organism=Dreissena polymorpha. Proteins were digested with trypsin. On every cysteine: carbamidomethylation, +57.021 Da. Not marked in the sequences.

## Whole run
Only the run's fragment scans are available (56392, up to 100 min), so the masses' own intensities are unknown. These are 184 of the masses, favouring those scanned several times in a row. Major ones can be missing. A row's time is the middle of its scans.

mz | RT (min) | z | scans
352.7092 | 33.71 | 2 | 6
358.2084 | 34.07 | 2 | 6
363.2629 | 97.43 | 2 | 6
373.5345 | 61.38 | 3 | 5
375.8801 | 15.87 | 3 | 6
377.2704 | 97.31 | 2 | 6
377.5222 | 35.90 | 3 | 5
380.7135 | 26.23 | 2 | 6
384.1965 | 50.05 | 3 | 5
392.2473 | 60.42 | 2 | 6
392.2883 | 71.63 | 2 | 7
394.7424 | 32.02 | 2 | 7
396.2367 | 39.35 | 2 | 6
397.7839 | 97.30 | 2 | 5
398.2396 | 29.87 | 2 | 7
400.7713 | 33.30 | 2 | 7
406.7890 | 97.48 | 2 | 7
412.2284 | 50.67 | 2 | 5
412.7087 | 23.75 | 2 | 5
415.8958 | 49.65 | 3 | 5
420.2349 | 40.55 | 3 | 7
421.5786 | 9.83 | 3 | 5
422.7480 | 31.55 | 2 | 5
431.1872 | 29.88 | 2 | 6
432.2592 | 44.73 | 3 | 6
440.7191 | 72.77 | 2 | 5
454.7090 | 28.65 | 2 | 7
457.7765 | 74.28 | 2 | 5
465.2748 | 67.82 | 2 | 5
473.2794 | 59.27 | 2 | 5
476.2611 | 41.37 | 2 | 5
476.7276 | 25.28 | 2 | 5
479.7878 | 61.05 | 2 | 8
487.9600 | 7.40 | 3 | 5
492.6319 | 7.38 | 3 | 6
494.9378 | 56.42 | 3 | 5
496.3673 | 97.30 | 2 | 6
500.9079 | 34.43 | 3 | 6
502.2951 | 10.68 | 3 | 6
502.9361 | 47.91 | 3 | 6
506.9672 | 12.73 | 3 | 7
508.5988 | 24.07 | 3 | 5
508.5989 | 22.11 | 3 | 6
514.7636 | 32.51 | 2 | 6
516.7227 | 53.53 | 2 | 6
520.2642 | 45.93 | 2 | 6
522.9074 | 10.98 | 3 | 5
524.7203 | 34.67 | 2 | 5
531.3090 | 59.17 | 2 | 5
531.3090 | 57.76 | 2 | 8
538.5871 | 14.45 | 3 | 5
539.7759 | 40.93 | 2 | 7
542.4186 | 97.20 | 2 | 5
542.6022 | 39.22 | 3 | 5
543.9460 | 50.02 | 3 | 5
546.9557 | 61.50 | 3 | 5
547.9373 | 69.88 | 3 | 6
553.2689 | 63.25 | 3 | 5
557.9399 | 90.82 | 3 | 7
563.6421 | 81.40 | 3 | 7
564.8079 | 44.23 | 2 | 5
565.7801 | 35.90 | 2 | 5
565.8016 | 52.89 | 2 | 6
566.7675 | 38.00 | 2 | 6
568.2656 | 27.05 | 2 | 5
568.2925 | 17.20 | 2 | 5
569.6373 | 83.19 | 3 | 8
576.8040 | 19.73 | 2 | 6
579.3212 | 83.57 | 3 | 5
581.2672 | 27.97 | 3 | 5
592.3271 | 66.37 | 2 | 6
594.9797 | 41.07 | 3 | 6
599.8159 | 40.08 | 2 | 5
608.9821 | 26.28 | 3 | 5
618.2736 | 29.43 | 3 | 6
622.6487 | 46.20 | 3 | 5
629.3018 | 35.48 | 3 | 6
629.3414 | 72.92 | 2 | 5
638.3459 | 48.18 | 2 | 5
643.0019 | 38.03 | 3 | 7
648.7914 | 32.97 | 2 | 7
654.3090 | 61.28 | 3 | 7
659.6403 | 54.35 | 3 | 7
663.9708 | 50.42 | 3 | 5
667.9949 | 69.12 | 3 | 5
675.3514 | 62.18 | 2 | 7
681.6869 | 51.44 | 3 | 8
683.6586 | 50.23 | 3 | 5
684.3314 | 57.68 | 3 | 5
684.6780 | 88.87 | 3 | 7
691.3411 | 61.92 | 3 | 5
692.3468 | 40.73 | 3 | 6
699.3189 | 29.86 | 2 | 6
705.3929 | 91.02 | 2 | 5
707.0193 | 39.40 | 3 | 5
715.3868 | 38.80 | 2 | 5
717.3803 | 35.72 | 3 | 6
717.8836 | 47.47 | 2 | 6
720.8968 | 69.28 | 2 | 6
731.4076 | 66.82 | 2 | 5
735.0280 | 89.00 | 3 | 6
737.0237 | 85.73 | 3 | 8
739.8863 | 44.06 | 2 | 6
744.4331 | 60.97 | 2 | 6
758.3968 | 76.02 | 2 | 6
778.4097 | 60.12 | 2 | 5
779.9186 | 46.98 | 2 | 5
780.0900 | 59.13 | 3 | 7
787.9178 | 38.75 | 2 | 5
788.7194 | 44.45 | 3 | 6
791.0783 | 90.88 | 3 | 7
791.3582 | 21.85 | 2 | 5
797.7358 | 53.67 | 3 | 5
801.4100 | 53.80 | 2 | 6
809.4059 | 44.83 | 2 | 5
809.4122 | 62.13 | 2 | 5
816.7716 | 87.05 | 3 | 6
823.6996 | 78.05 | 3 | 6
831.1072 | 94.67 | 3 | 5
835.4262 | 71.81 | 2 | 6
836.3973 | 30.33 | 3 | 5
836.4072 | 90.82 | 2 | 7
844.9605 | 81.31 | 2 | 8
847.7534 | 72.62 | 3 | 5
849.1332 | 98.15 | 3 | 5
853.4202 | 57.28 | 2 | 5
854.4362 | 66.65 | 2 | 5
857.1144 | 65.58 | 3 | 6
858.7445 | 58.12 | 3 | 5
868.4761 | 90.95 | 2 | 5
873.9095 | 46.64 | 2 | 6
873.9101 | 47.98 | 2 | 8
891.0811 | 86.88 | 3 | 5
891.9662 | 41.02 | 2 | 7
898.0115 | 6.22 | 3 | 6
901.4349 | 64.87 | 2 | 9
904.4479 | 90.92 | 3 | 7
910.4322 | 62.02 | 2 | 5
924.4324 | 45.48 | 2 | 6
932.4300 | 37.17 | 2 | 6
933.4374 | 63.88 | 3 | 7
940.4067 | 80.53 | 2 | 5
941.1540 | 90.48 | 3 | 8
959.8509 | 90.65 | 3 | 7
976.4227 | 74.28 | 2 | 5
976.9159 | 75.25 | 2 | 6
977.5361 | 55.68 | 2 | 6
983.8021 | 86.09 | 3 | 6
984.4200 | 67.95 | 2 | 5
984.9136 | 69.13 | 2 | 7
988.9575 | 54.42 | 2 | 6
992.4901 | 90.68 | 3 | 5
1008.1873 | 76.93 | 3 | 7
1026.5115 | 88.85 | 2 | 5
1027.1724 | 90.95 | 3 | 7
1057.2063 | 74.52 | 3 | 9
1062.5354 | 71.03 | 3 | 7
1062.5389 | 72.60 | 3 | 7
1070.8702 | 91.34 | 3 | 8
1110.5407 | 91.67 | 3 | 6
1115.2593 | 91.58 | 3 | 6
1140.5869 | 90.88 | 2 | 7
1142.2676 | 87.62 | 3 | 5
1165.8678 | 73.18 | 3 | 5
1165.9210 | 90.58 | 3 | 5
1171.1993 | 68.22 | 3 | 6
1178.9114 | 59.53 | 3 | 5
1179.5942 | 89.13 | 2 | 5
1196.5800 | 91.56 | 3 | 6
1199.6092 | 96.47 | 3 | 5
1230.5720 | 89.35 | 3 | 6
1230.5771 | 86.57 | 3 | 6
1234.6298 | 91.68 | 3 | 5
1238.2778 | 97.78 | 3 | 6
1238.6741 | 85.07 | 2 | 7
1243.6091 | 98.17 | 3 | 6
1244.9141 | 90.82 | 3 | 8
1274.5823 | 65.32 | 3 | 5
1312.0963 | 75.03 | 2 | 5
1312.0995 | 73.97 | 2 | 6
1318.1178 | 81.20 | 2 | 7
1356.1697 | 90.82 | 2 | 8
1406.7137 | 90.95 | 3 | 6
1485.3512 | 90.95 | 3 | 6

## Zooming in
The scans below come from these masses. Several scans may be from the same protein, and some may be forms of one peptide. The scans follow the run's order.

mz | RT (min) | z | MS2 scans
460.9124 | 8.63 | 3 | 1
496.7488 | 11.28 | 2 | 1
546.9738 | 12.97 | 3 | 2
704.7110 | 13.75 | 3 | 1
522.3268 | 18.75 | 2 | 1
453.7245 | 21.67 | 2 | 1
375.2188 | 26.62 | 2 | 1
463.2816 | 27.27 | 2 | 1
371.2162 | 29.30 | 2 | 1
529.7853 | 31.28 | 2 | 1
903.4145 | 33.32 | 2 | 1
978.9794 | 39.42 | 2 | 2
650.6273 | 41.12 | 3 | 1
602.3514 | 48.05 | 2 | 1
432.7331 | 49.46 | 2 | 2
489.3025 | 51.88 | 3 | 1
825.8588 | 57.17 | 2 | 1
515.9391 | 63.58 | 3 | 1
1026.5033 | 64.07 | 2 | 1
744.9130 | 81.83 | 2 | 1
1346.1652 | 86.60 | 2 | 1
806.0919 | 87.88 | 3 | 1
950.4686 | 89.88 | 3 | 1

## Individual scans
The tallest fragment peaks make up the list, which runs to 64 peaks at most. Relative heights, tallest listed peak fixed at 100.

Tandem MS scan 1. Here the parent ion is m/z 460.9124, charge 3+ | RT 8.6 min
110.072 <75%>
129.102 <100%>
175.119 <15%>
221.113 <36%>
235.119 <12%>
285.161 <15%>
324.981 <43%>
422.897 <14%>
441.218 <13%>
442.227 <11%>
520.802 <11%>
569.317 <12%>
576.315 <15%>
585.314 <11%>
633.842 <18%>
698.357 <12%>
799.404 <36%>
Fragment matches:
175.119 → y1
441.218 → y3
221.113 → y3 2+
569.317 → y4
285.161 → y4 2+
698.357 → y5
799.404 → y6
520.802 → y8 2+
585.314 → y9 2+
633.842 → y10 2+
422.897 → y10 3+
576.315 → y9-H2O 2+
110.072 → imm H
Candidate sequences:
1. NPEKLTEKHER [99%]
From: NAD(P)-binding domain-containing protein (DPMN_134086, A0A9D4FVL5)

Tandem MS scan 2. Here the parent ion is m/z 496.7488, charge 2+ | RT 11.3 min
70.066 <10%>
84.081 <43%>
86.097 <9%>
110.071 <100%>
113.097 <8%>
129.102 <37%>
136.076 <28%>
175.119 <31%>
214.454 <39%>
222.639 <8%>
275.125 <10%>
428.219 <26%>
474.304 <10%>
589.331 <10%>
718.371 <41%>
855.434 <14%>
Fragment matches:
175.119 → y1
474.304 → y4
589.331 → y5
718.371 → y6
855.434 → y7
428.219 → y7 2+
275.125 → b2
86.097 → imm L/I
110.071 → imm H
Candidate sequences:
1. HHEDSVLR [99%]
From: U5 small nuclear ribonucleoprotein 200 kDa helicase (DPMN_166285, A0A9D4EYC9)

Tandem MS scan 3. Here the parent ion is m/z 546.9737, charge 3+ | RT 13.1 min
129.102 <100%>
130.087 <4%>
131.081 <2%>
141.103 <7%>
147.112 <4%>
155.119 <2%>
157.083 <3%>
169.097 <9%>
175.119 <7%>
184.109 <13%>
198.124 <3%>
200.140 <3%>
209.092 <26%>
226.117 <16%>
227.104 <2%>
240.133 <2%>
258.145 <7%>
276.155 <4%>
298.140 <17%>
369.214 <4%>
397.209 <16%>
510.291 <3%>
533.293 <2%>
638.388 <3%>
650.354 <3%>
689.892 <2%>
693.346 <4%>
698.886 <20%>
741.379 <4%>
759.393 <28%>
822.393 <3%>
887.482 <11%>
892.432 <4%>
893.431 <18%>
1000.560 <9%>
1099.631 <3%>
Fragment matches:
147.112 → y1
276.155 → y2
533.293 → y4
759.393 → y6
887.482 → y7
1000.560 → y8
1099.631 → y9
650.354 → y11 2+
698.886 → y12 2+
129.102 → y1-H2O
130.087 → y1-NH3
258.145 → y2-H2O
741.379 → y6-H2O
226.117 → b2-NH3
298.140 → PAE internal
397.209 → PAEV internal
510.291 → PAEVI internal
638.388 → PAEVIK internal
Candidate sequences:
1. NKPAEVIKPEKEEK [99%]
From: Hyaluronan/mRNA-binding protein domain-containing protein (DPMN_092745, A0A9D4R0C1)

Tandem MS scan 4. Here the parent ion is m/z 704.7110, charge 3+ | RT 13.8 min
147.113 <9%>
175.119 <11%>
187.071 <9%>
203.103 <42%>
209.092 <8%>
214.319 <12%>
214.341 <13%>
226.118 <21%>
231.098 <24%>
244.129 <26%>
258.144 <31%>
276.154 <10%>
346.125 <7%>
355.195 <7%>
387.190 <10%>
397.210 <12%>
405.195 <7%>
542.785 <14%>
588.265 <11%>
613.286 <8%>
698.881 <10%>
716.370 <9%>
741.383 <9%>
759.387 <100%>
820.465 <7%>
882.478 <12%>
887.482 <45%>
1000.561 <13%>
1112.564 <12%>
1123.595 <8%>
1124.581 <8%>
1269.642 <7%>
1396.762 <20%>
Compared with scan 3, this peptide measures about 473.21 Da heavier. The peaks in common include that scan's y1, y2, y6, y7, y8 and y12 2+.
Fragment matches:
147.113 → y1
276.154 → y2
405.195 → y3
203.103 → y3 2+
759.387 → y6
887.482 → y7
1000.561 → y8
1396.762 → y12
698.881 → y12 2+
231.098 → b2
346.125 → b3
588.265 → b5
716.370 → b6
1112.564 → b10
258.144 → y2-H2O
387.190 → y3-H2O
741.383 → y6-H2O
244.129 → DK internal
355.195 → KPE internal
397.210 → PAEV internal
613.286 → PEKEE internal
Candidate sequences:
1. TEDKNKPAEVIKPEKEEK [99%]
From: Hyaluronan/mRNA-binding protein domain-containing protein (DPMN_092745, A0A9D4R0C1)

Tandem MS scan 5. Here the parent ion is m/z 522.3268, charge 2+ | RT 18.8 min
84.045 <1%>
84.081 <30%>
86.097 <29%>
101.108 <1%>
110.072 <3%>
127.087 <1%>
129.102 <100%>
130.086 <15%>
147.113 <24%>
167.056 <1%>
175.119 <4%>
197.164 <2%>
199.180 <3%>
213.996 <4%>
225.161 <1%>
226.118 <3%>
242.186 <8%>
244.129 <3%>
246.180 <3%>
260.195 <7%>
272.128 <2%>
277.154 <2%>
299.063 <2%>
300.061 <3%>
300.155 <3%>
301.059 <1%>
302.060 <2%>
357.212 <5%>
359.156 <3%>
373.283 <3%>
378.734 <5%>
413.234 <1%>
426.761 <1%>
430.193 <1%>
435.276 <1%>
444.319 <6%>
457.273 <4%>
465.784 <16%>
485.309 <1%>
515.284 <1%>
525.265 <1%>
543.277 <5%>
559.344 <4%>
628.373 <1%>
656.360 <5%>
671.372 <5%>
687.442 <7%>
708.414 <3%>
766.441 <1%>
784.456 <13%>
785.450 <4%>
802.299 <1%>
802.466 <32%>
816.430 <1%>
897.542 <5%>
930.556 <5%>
Fragment matches:
147.113 → y1
260.195 → y2
373.283 → y3
444.319 → y4
559.344 → y5
687.442 → y6
802.466 → y7
930.556 → y8
465.784 → y8 2+
242.186 → b2
357.212 → b3
485.309 → b4
671.372 → b6
784.456 → b7
897.542 → b8
129.102 → y1-H2O
130.086 → y1-NH3
785.450 → y7-NH3
457.273 → y8-NH3 2+
225.161 → b2-NH3
766.441 → b7-H2O
244.129 → KD internal
300.155 → DAL internal
359.156 → DKD internal
430.193 → DKDA internal
84.081 → imm K-NH3
86.097 → imm L/I
101.108 → imm K
Candidate sequences:
1. LKDKDALLK [99%]
From: Tetraspanin (DPMN_069621, A0A9D3Z1G9)

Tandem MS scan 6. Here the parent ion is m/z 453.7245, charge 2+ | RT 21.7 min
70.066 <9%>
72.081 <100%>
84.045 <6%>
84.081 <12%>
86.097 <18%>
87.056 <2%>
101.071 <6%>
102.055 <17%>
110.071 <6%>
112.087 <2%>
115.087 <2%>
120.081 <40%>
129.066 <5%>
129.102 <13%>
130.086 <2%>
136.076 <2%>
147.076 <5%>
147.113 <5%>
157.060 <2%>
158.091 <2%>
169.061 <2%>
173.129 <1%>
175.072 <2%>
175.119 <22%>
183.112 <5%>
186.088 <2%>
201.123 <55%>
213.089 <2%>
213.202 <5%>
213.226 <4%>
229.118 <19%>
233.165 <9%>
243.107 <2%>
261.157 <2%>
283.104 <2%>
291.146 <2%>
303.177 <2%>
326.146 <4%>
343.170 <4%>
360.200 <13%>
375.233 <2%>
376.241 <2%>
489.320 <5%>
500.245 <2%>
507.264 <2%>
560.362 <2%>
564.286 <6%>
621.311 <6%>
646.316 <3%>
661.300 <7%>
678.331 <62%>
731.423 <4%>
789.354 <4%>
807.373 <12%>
Fragment matches:
175.119 → y1
303.177 → y2
360.200 → y3
507.264 → y4
564.286 → y5
621.311 → y6
678.331 → y7
807.373 → y8
229.118 → b2
158.091 → y1-NH3
343.170 → y3-NH3
661.300 → y7-NH3
789.354 → y8-H2O
201.123 → a2
186.088 → GQ internal
72.081 → imm V
84.045 → imm E-H2O
101.071 → imm Q
102.055 → imm E
112.087 → imm R-NH3
120.081 → imm F
Candidate sequences:
1. VEGGGFGQR [99%]
From: Hyaluronan/mRNA-binding protein domain-containing protein (DPMN_092745, A0A9D4R0C1)

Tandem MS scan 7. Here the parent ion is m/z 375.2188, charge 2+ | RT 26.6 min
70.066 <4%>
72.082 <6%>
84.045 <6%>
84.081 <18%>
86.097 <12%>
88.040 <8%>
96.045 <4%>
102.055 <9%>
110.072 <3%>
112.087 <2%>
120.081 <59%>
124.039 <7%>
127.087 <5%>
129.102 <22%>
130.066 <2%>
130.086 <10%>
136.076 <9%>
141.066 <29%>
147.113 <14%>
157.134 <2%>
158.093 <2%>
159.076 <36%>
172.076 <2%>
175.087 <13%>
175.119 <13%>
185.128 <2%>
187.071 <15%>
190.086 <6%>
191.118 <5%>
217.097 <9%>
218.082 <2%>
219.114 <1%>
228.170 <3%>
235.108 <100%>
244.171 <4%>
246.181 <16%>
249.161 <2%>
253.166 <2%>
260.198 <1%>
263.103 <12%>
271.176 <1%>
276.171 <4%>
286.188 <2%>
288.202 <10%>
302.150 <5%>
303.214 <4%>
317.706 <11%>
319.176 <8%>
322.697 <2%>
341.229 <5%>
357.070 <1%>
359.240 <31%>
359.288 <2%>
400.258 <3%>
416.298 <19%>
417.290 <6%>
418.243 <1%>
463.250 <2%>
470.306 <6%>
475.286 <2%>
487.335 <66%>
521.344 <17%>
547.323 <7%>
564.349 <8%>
Fragment matches: nothing assigned
Candidate sequences: none found

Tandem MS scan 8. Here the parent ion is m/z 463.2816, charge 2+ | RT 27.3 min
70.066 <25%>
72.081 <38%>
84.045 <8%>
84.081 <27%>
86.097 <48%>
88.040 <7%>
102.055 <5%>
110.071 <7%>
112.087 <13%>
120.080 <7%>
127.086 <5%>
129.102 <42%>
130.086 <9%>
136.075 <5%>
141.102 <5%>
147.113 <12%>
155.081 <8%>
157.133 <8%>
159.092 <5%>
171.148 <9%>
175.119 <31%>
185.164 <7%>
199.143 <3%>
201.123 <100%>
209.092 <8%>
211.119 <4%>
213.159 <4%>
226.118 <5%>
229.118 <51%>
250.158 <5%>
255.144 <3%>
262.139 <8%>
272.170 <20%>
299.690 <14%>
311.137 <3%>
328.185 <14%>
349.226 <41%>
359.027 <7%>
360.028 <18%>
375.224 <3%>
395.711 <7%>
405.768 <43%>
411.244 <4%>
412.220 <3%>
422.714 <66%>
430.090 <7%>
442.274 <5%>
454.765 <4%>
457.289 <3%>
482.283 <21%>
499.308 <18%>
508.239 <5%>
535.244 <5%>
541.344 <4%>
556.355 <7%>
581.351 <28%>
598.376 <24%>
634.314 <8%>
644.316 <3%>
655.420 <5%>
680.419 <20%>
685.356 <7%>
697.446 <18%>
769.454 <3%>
Fragment matches:
175.119 → y1
272.170 → y2
499.308 → y4
250.158 → y4 2+
598.376 → y5
299.690 → y5 2+
697.446 → y6
349.226 → y6 2+
405.768 → y7 2+
229.118 → b2
328.185 → b3
255.144 → y2-NH3
411.244 → y3-NH3
482.283 → y4-NH3
581.351 → y5-NH3
680.419 → y6-NH3
88.040 → a1
201.123 → a2
454.765 → parent-NH3 2+
171.148 → VV-CO internal
185.164 → IV-CO internal
199.143 → VV internal
213.159 → IV internal
70.066 → imm P
72.081 → imm V
86.097 → imm L/I
112.087 → imm R-NH3
Candidate sequences:
1. DIVVARPR [99%]
From: Vacuolar protein sorting-associated protein 41 homolog (DPMN_060078, A0A9D4C4Y4)

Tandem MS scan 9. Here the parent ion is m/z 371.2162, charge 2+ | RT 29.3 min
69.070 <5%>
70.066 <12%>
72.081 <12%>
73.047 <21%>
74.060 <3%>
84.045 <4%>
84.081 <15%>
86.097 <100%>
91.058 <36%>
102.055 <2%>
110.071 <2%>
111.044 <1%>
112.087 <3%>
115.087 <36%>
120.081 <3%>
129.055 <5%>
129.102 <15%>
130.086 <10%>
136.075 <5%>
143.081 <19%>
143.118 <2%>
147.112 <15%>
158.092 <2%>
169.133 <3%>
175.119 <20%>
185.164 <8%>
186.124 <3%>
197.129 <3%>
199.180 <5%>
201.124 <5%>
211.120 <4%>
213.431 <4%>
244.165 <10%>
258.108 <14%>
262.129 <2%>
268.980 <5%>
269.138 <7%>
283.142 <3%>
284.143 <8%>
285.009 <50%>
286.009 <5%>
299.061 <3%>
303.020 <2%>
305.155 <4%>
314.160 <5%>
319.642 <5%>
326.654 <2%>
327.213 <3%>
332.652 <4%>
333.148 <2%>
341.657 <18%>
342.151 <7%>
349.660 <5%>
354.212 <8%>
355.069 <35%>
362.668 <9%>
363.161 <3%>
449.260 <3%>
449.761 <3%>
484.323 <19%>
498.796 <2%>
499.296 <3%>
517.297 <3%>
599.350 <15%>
Fragment matches:
175.119 → y1
484.323 → y4
599.350 → y5
143.081 → b2
258.108 → b3
158.092 → y1-NH3
354.212 → y3-NH3
115.087 → a2
70.066 → imm P
72.081 → imm V
86.097 → imm L/I
112.087 → imm R-NH3
Candidate sequences:
1. AADLPVR [75%]
From: Uncharacterized protein (DPMN_025240, A0A9D4RBN7), if the peptide is right

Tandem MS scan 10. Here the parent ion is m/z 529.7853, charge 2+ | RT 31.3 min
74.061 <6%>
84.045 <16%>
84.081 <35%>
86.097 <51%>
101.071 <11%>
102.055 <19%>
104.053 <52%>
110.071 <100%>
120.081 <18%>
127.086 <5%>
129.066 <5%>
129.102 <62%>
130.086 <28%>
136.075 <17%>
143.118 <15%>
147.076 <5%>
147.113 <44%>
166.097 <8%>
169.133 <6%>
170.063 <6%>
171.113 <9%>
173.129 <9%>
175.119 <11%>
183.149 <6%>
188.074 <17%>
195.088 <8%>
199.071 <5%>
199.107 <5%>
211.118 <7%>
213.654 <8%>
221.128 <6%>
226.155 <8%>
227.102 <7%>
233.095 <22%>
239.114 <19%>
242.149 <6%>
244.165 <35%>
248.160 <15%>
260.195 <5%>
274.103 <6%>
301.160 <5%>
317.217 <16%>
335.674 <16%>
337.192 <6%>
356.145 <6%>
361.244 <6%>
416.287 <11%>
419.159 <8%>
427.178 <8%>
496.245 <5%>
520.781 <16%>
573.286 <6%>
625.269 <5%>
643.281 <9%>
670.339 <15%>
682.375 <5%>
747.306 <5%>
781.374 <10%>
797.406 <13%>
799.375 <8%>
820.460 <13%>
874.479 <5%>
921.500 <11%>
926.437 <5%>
Fragment matches:
147.113 → y1
260.195 → y2
317.217 → y3
416.287 → y4
337.192 → y6 2+
820.460 → y7
921.500 → y8
239.114 → b2
643.281 → b5
799.375 → b7
129.102 → y1-H2O
130.086 → y1-NH3
625.269 → b5-H2O
781.374 → b7-H2O
211.118 → a2
520.781 → parent-H2O 2+
143.118 → GL-CO internal
171.113 → GL internal
74.061 → imm T
84.045 → imm E-H2O
84.081 → imm K-NH3
86.097 → imm L/I
101.071 → imm Q
102.055 → imm E
110.071 → imm H
120.081 → imm F
Candidate sequences:
1. HTFQEVGLK [99%]
From: Vacuolar protein sorting-associated protein 41 homolog (DPMN_060078, A0A9D4C4Y4)

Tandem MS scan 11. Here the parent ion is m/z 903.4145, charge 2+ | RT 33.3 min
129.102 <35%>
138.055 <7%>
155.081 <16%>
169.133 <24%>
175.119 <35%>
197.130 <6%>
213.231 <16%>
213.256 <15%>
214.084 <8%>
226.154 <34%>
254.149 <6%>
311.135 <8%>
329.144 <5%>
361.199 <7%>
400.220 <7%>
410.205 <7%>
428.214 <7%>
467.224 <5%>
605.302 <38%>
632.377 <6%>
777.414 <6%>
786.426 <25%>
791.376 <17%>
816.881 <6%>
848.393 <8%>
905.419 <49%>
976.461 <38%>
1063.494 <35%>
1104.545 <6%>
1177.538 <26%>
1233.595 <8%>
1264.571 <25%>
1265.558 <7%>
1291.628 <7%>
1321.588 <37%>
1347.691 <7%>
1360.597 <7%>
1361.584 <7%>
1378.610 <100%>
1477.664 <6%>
Fragment matches:
175.119 → y1
605.302 → y6
791.376 → y7
848.393 → y8
905.419 → y9
976.461 → y10
1063.494 → y11
1177.538 → y12
1264.571 → y13
1321.588 → y14
1378.610 → y15
1477.664 → y16
329.144 → b4
428.214 → b5
1360.597 → y15-H2O
1361.584 → y15-NH3
214.084 → b3-H2O
311.135 → b4-H2O
410.205 → b5-H2O
467.224 → b6-H2O
400.220 → a5
155.081 → GP internal
169.133 → PV-CO internal
197.130 → PV internal
254.149 → GPV internal
Candidate sequences:
1. SSGPVGGSNSAGGWGSGTQR [99%]
From: Uncharacterized protein (DPMN_025240, A0A9D4RBN7)

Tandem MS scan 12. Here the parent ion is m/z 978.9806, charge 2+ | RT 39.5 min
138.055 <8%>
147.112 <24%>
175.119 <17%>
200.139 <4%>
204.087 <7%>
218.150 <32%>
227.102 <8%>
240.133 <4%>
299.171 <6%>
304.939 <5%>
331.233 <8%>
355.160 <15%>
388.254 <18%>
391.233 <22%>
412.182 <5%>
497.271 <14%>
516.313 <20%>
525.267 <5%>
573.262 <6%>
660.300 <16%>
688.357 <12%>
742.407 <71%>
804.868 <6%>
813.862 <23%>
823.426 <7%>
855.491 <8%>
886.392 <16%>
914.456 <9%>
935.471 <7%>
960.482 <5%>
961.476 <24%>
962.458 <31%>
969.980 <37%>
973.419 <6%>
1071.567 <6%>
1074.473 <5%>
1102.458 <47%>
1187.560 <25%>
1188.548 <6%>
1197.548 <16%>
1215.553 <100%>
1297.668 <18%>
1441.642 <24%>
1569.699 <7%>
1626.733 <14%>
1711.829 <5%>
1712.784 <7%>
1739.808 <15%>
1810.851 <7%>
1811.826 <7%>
Fragment matches: nothing assigned
Candidate sequences: unidentified

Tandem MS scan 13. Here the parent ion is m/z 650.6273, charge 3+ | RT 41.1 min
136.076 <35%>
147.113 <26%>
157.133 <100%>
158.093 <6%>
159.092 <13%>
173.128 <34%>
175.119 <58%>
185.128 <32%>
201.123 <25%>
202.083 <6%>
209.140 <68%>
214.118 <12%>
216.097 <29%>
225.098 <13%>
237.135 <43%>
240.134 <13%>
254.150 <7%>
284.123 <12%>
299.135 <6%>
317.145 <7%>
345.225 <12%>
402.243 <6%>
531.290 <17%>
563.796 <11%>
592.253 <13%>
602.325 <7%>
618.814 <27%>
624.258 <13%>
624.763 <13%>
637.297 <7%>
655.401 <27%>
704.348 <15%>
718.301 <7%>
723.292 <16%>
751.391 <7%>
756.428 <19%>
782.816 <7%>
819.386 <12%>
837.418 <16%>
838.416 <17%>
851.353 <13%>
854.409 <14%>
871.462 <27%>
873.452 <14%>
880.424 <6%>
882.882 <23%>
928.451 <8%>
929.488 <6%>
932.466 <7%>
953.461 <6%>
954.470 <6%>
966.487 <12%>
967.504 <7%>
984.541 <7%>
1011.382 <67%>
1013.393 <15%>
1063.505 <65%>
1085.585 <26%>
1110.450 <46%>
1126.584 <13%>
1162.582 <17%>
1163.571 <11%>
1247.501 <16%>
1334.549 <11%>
Fragment matches:
175.119 → y1
592.253 → y4
723.292 → y5
851.353 → y6
1011.382 → y7
1110.450 → y8
1247.501 → y9
624.258 → y9 2+
1334.549 → y10
718.301 → y11 2+
782.816 → y12 2+
882.882 → y14 2+
185.128 → b2
158.093 → y1-NH3
254.150 → b3-H2O
157.133 → a2
624.763 → y9 2+ isotope
Candidate sequences:
1. AISLETSHVCQMCQER isolated at M+1 [99%]
From: Vacuolar protein sorting-associated protein 41 homolog (DPMN_060078, A0A9D4C4Y4)

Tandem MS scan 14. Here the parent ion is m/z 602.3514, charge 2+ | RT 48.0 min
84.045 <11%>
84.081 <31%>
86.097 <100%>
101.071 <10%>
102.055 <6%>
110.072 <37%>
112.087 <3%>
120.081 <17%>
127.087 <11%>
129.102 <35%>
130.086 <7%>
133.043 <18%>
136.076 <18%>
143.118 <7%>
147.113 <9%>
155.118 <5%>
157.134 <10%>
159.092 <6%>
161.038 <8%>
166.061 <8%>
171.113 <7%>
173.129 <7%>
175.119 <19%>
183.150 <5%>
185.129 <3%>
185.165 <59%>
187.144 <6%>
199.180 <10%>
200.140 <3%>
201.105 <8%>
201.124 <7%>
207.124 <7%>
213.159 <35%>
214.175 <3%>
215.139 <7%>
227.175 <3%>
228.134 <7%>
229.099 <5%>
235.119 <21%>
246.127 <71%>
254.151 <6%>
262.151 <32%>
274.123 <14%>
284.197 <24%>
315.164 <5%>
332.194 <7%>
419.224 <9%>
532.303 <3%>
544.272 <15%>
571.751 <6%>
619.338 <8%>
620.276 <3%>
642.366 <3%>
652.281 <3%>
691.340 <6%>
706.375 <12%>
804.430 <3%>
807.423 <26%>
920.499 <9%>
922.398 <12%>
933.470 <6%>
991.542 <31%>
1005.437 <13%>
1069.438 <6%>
Fragment matches:
147.113 → y1
332.194 → y3
419.224 → y4
532.303 → y5
619.338 → y6
706.375 → y7
807.423 → y8
920.499 → y9
991.542 → y10
213.159 → b2
284.197 → b3
129.102 → y1-H2O
130.086 → y1-NH3
200.140 → y2-H2O
201.124 → y2-NH3
315.164 → y3-NH3
185.165 → a2
84.081 → imm K-NH3
86.097 → imm L/I
Candidate sequences:
1. IVALTSSLSNAK [99%]
From: U5 small nuclear ribonucleoprotein 200 kDa helicase (DPMN_166285, A0A9D4EYC9)

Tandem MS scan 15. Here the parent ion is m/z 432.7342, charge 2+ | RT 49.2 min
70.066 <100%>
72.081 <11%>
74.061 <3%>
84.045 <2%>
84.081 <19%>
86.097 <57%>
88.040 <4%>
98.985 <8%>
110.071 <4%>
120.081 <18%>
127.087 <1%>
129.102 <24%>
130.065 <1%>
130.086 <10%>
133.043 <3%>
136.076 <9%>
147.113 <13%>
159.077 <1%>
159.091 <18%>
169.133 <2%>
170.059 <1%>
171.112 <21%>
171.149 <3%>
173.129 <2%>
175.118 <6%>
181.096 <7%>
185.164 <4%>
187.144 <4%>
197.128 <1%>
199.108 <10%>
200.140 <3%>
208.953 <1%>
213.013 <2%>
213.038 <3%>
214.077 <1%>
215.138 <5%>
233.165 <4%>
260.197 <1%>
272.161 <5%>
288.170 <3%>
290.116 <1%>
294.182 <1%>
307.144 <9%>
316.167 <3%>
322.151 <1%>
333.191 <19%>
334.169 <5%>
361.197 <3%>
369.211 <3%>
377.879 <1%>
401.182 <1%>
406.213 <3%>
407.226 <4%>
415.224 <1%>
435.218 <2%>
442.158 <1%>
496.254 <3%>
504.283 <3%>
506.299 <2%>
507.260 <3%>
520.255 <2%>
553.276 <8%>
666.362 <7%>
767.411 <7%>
Fragment matches:
147.113 → y1
333.191 → y2
496.254 → y3
553.276 → y4
666.362 → y5
767.411 → y6
199.108 → b2
369.211 → b4
129.102 → y1-H2O
130.086 → y1-NH3
316.167 → y2-NH3
181.096 → b2-H2O
294.182 → b3-H2O
171.112 → a2
187.144 → TL-CO internal
197.128 → TL-H2O internal
215.138 → TL internal
272.161 → TLG internal
520.255 → LGYW internal
70.066 → imm P
74.061 → imm T
84.081 → imm K-NH3
86.097 → imm L/I
136.076 → imm Y
159.091 → imm W
Candidate sequences:
1. PTLGYWK [99%]
From: glutathione transferase (DPMN_000405, A0A9D4MI64)

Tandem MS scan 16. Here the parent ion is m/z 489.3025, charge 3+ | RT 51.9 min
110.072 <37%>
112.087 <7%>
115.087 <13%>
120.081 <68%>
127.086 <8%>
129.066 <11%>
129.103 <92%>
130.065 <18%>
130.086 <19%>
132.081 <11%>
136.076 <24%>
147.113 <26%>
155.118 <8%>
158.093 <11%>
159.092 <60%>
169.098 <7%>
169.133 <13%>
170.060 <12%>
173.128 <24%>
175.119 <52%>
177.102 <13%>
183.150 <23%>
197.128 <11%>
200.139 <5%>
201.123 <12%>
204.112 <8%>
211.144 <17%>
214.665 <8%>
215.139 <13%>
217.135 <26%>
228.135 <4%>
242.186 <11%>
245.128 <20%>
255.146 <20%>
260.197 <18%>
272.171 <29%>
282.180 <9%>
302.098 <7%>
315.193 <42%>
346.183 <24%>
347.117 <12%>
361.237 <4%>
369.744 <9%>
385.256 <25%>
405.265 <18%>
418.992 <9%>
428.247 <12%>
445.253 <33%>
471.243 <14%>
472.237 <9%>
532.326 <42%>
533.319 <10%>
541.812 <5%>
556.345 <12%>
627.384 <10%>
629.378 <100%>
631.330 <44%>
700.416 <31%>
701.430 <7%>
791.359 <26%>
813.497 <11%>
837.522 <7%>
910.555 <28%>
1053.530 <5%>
Fragment matches:
175.119 → y1
272.171 → y2
385.256 → y3
532.326 → y4
629.378 → y5
315.193 → y5 2+
700.416 → y6
813.497 → y7
910.555 → y8
428.247 → b4
556.345 → b5
837.522 → b8
158.093 → y1-NH3
255.146 → y2-NH3
169.098 → b2-NH3
282.180 → PLA internal
112.087 → imm R-NH3
120.081 → imm F
Candidate sequences:
1. KGELKPLAPFIPR [99%]
From: Vacuolar protein sorting-associated protein 41 homolog (DPMN_060078, A0A9D4C4Y4)

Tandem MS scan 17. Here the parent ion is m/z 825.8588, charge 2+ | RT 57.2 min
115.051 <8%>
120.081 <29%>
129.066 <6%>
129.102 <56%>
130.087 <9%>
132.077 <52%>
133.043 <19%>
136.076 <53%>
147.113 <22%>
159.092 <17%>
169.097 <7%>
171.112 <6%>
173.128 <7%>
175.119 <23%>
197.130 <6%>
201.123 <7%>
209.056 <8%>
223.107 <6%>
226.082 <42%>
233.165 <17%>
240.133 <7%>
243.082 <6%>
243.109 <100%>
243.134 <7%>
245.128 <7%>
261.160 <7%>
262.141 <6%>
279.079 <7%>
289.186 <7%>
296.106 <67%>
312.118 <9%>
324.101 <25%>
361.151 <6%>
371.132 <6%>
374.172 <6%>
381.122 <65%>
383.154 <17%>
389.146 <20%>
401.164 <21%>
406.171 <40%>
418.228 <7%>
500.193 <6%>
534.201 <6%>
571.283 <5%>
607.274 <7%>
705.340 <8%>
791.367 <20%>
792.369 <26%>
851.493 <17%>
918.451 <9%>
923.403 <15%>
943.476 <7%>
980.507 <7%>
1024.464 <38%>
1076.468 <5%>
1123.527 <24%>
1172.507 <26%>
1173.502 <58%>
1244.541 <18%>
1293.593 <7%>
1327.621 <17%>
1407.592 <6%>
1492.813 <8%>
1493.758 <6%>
Fragment matches:
147.113 → y1
289.186 → y3
418.228 → y4
705.340 → y7
792.369 → y8
923.403 → y9
1024.464 → y10
1123.527 → y11
1327.621 → y13
324.101 → b2
381.122 → b3
129.102 → y1-H2O
130.087 → y1-NH3
201.123 → y2-NH3
133.043 → a1
296.106 → a2
401.164 → AEEA internal
120.081 → imm F
136.076 → imm Y
Candidate sequences:
1. CYGFVTMSSAEEAAK [99%]
From: Uncharacterized protein (DPMN_025240, A0A9D4RBN7)

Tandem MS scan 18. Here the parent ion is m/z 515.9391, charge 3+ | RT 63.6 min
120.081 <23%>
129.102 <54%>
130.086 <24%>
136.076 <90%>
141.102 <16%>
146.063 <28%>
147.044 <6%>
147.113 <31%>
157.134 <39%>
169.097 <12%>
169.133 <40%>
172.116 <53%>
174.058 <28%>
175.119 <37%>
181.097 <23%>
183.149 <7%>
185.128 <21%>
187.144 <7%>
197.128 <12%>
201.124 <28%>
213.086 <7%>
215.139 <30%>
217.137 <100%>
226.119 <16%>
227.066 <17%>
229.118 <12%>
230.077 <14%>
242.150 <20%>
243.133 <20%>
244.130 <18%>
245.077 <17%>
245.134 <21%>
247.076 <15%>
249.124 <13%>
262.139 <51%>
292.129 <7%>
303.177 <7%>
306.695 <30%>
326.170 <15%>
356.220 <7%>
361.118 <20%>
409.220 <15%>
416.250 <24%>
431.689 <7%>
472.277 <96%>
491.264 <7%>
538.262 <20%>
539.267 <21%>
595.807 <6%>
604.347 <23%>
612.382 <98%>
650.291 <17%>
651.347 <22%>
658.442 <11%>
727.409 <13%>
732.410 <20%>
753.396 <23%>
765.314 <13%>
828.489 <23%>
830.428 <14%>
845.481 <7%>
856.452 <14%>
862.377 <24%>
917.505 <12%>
Fragment matches:
147.113 → y1
262.139 → y2
472.277 → y4
828.489 → y7
651.347 → y11 2+
245.134 → b2
129.102 → y1-H2O
130.086 → y1-NH3
244.130 → y2-H2O
217.137 → a2
326.170 → PID internal
361.118 → MDN internal
Candidate sequences:
1. MLMDNIDKIPIDK [90%]
From: Vacuolar protein sorting-associated protein 41 homolog (DPMN_060078, A0A9D4C4Y4)

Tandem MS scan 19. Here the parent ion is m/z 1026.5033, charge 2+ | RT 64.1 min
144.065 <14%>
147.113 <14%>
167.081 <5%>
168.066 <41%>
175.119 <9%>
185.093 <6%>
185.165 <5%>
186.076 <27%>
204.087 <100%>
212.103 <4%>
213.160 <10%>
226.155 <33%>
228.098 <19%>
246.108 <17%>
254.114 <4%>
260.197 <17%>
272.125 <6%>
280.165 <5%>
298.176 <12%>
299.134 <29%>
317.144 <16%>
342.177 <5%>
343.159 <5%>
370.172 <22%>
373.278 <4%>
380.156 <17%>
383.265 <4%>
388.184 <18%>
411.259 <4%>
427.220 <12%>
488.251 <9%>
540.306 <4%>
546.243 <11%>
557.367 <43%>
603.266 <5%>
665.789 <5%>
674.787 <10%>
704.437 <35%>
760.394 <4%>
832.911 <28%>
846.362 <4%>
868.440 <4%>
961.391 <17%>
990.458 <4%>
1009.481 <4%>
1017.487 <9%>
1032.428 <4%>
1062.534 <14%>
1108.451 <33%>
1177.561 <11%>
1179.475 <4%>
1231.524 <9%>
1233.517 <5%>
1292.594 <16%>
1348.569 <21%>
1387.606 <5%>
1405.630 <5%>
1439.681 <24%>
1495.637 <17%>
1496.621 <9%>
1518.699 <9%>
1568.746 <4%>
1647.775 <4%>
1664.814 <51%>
Fragment matches:
147.113 → y1
260.197 → y2
373.278 → y3
557.367 → y5
704.437 → y6
1062.534 → y9
1177.561 → y10
1292.594 → y11
1439.681 → y12
1664.814 → y14
832.911 → y14 2+
868.440 → y15 2+
246.108 → b3
317.144 → b4
388.184 → b5
760.394 → b8
990.458 → b10
1233.517 → b12
1348.569 → b13
674.787 → b13 2+
1495.637 → b14
1647.775 → y14-NH3
228.098 → b3-H2O
299.134 → b4-H2O
370.172 → b5-H2O
665.789 → b13-H2O 2+
1017.487 → parent-H2O 2+
167.081 → PS-H2O internal
185.093 → PS internal
226.155 → PK internal
280.165 → PSL-H2O internal
298.176 → PSL internal
411.259 → PSLI internal
488.251 → PKFD internal
Candidate sequences:
1. SGTAAPKFDDENDFPSLIK [99%]
From: Hyaluronan/mRNA-binding protein domain-containing protein (DPMN_092745, A0A9D4R0C1)

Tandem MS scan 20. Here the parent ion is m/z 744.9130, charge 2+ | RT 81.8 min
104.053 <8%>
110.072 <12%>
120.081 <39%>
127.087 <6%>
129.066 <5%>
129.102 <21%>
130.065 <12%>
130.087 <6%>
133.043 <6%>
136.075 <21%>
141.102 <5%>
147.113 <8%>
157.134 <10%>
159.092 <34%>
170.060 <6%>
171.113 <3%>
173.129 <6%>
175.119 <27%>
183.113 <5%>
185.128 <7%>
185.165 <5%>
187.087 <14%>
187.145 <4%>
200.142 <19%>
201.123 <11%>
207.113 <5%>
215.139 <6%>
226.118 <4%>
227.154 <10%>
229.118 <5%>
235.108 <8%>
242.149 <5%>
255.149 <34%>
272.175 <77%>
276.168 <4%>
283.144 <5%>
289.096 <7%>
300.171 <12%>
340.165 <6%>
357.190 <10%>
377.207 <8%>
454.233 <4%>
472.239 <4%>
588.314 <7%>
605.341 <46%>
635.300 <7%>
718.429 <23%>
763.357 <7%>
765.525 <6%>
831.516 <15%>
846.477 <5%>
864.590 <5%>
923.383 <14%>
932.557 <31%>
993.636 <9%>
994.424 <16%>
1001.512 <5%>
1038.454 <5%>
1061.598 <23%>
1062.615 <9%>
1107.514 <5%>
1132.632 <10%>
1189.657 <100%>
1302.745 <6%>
Fragment matches:
175.119 → y1
605.341 → y5
718.429 → y6
831.516 → y7
932.557 → y8
1061.598 → y9
1132.632 → y10
1189.657 → y11
1302.745 → y12
300.171 → b2
357.190 → b3
588.314 → y5-NH3
272.175 → a2
129.066 → GA internal
171.113 → IG internal
187.145 → TL-CO internal
207.113 → SF-CO internal
215.139 → TL internal
235.108 → SF internal
242.149 → IGA internal
120.081 → imm F
159.092 → imm W
Candidate sequences:
1. WIGAETLLPVSFR [99%]
From: U5 small nuclear ribonucleoprotein 200 kDa helicase (DPMN_166285, A0A9D4EYC9)

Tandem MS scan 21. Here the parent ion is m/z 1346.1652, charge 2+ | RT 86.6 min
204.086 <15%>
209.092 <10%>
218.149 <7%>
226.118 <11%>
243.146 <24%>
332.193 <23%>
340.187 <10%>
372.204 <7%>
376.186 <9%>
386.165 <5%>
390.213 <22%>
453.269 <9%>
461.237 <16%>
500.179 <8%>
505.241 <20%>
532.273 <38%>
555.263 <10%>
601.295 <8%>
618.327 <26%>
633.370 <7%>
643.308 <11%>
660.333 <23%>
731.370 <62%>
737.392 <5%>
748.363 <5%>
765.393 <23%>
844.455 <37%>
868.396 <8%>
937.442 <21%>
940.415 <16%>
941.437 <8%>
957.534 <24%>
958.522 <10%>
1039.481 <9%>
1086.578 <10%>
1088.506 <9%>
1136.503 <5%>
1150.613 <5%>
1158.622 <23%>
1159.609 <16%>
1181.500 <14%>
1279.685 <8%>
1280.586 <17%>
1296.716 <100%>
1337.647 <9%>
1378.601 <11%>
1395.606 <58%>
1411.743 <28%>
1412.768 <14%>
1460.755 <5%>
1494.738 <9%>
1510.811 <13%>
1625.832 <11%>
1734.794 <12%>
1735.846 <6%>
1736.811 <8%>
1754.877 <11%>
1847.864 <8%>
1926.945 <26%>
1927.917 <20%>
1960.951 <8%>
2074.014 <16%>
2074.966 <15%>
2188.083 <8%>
Fragment matches:
218.149 → y2
332.193 → y3
461.237 → y4
532.273 → y5
660.333 → y6
731.370 → y7
844.455 → y8
957.534 → y9
1086.578 → y10
1296.716 → y12
1411.743 → y13
1510.811 → y14
1625.832 → y15
1754.877 → y16
1926.945 → y18
2074.014 → y19
243.146 → b2
390.213 → b3
505.241 → b4
618.327 → b5
765.393 → b6
937.442 → b8
1181.500 → b10
1280.586 → b11
1395.606 → b12
1734.794 → b15
1847.864 → b16
1960.951 → b17
643.308 → y6-NH3
1279.685 → y12-NH3
226.118 → b2-NH3
372.204 → b3-H2O
601.295 → b5-NH3
748.363 → b6-NH3
1337.647 → parent-NH3 2+
340.187 → PLE internal
376.186 → FDL internal
386.165 → AENA internal
453.269 → PLEI internal
Candidate sequences:
1. NKFDLFGDEDVDPLEIIAQAENAK [99%]
From: Hyaluronan/mRNA-binding protein domain-containing protein (DPMN_092745, A0A9D4R0C1)

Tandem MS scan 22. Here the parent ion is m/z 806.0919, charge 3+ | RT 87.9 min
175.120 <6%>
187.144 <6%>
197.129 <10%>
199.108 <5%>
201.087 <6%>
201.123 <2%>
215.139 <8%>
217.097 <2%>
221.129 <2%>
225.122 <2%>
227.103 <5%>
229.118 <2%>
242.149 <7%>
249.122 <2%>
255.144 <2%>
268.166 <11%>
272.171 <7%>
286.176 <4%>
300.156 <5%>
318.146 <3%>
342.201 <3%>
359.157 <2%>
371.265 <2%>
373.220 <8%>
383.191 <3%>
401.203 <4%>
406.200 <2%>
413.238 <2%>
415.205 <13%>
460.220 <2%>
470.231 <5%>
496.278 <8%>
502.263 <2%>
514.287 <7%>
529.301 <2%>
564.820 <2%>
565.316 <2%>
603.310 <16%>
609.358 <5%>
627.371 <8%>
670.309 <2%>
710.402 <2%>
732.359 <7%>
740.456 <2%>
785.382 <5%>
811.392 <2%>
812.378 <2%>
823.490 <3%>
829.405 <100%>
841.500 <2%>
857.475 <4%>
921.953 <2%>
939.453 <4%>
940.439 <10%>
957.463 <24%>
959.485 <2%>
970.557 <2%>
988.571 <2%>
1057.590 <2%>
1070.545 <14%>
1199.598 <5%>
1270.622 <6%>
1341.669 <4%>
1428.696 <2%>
Fragment matches:
175.120 → y1
272.171 → y2
373.220 → y3
502.263 → y4
603.310 → y5
732.359 → y6
829.405 → y7
415.205 → y7 2+
957.463 → y8
1070.545 → y9
1199.598 → y10
1270.622 → y11
1341.669 → y12
1428.696 → y13
215.139 → b2
286.176 → b3
514.287 → b5
627.371 → b6
740.456 → b7
841.500 → b8
988.571 → b9
255.144 → y2-NH3
811.392 → y7-H2O
812.378 → y7-NH3
406.200 → y7-H2O 2+
939.453 → y8-H2O
940.439 → y8-NH3
470.231 → y8-H2O 2+
197.129 → b2-H2O
268.166 → b3-H2O
496.278 → b5-H2O
609.358 → b6-H2O
823.490 → b8-H2O
970.557 → b9-H2O
1057.590 → b10-H2O
187.144 → a2
199.108 → TP internal
201.087 → AE internal
201.123 → ID-CO internal
221.129 → TF-CO internal
227.103 → PE internal
229.118 → ID internal
242.149 → IQ internal
249.122 → TF internal
300.156 → AID internal
342.201 → IDI internal
359.157 → SAAE internal
401.203 → TAID internal
413.238 → AIDI internal
Candidate sequences:
1. LTAIDILTFSAAEIQPETETPR [98%]
From: U5 small nuclear ribonucleoprotein 200 kDa helicase (DPMN_166285, A0A9D4EYC9)

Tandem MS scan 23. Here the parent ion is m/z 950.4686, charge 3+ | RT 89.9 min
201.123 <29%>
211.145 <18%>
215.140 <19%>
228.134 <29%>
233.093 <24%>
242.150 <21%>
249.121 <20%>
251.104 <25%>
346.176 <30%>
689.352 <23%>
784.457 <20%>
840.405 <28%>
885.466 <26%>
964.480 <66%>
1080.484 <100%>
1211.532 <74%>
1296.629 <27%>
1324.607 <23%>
Fragment matches:
689.352 → y6
1080.484 → y9
1211.532 → y10
1324.607 → y11
251.104 → b2
1296.629 → b11
233.093 → b2-H2O
346.176 → b3-H2O
201.123 → SL internal
228.134 → VQ internal
242.150 → QL internal
Candidate sequences:
1. YSLFENVSDKIVQLMEFDEENAVK isolated at M+2 [90%]
From: Vacuolar protein sorting-associated protein 41 homolog (DPMN_060078, A0A9D4C4Y4)

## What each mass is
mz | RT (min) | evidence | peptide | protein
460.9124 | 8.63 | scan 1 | NPEKLTEKHER | NAD(P)-binding domain-containing protein (A0A9D4FVL5)
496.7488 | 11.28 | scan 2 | HHEDSVLR | U5 small nuclear ribonucleoprotein 200 kDa helicase (A0A9D4EYC9)
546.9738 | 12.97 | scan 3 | NKPAEVIKPEKEEK | Hyaluronan/mRNA-binding protein domain-containing protein (A0A9D4R0C1)
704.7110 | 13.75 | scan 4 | TEDKNKPAEVIKPEKEEK | Hyaluronan/mRNA-binding protein domain-containing protein (A0A9D4R0C1)
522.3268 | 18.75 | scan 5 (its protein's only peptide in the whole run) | LKDKDALLK | Tetraspanin (A0A9D3Z1G9) (rests on one peptide)
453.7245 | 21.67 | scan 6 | VEGGGFGQR | Hyaluronan/mRNA-binding protein domain-containing protein (A0A9D4R0C1)
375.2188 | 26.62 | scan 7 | unknown | -
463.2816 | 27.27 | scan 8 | DIVVARPR | Vacuolar protein sorting-associated protein 41 homolog (A0A9D4C4Y4)
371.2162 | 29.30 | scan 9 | AADLPVR (uncertain) | Uncharacterized protein (A0A9D4RBN7), if the peptide is right
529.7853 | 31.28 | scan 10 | HTFQEVGLK | Vacuolar protein sorting-associated protein 41 homolog (A0A9D4C4Y4)
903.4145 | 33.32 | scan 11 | SSGPVGGSNSAGGWGSGTQR | Uncharacterized protein (A0A9D4RBN7)
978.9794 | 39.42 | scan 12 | unknown | -
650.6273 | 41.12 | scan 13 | AISLETSHVCQMCQER isolated at M+1 | Vacuolar protein sorting-associated protein 41 homolog (A0A9D4C4Y4)
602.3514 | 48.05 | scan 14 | IVALTSSLSNAK | U5 small nuclear ribonucleoprotein 200 kDa helicase (A0A9D4EYC9)
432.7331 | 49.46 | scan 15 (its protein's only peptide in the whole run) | PTLGYWK | glutathione transferase (A0A9D4MI64) (rests on one peptide)
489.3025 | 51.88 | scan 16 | KGELKPLAPFIPR | Vacuolar protein sorting-associated protein 41 homolog (A0A9D4C4Y4)
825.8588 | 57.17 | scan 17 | CYGFVTMSSAEEAAK | Uncharacterized protein (A0A9D4RBN7)
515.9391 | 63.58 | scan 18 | MLMDNIDKIPIDK | Vacuolar protein sorting-associated protein 41 homolog (A0A9D4C4Y4)
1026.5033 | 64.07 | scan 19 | SGTAAPKFDDENDFPSLIK | Hyaluronan/mRNA-binding protein domain-containing protein (A0A9D4R0C1)
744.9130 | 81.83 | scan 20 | WIGAETLLPVSFR | U5 small nuclear ribonucleoprotein 200 kDa helicase (A0A9D4EYC9)
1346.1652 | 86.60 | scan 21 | NKFDLFGDEDVDPLEIIAQAENAK | Hyaluronan/mRNA-binding protein domain-containing protein (A0A9D4R0C1)
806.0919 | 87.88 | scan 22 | LTAIDILTFSAAEIQPETETPR | U5 small nuclear ribonucleoprotein 200 kDa helicase (A0A9D4EYC9)
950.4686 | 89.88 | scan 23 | YSLFENVSDKIVQLMEFDEENAVK isolated at M+2 | Vacuolar protein sorting-associated protein 41 homolog (A0A9D4C4Y4)

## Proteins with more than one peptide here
- Scans 2, 14, 20 and 22: 4 peptides of U5 small nuclear ribonucleoprotein 200 kDa helicase (DPMN_166285, A0A9D4EYC9). These scans cover residues 1277-1289, 1489-1500, 1573-1594 and 1870-1877 of its 2146 residues.
- Scans 3, 4, 6, 19 and 21: 5 peptides of Hyaluronan/mRNA-binding protein domain-containing protein (DPMN_092745, A0A9D4R0C1). These scans cover residues 11-34, 60-77, 130-138 and 363-381 of its 384 residues.
- Scans 8, 10, 13, 16, 18 and 23: 6 peptides of Vacuolar protein sorting-associated protein 41 homolog (DPMN_060078, A0A9D4C4Y4). These scans cover residues 373-380, 412-420, 459-471, 566-602 and 802-817 of its 868 residues.
- Scans 11 and 17: 2 peptides of Uncharacterized protein (DPMN_025240, A0A9D4RBN7). These scans cover residues 397-411 and 1008-1027 of its 1111 residues. Scan 9 may belong here too.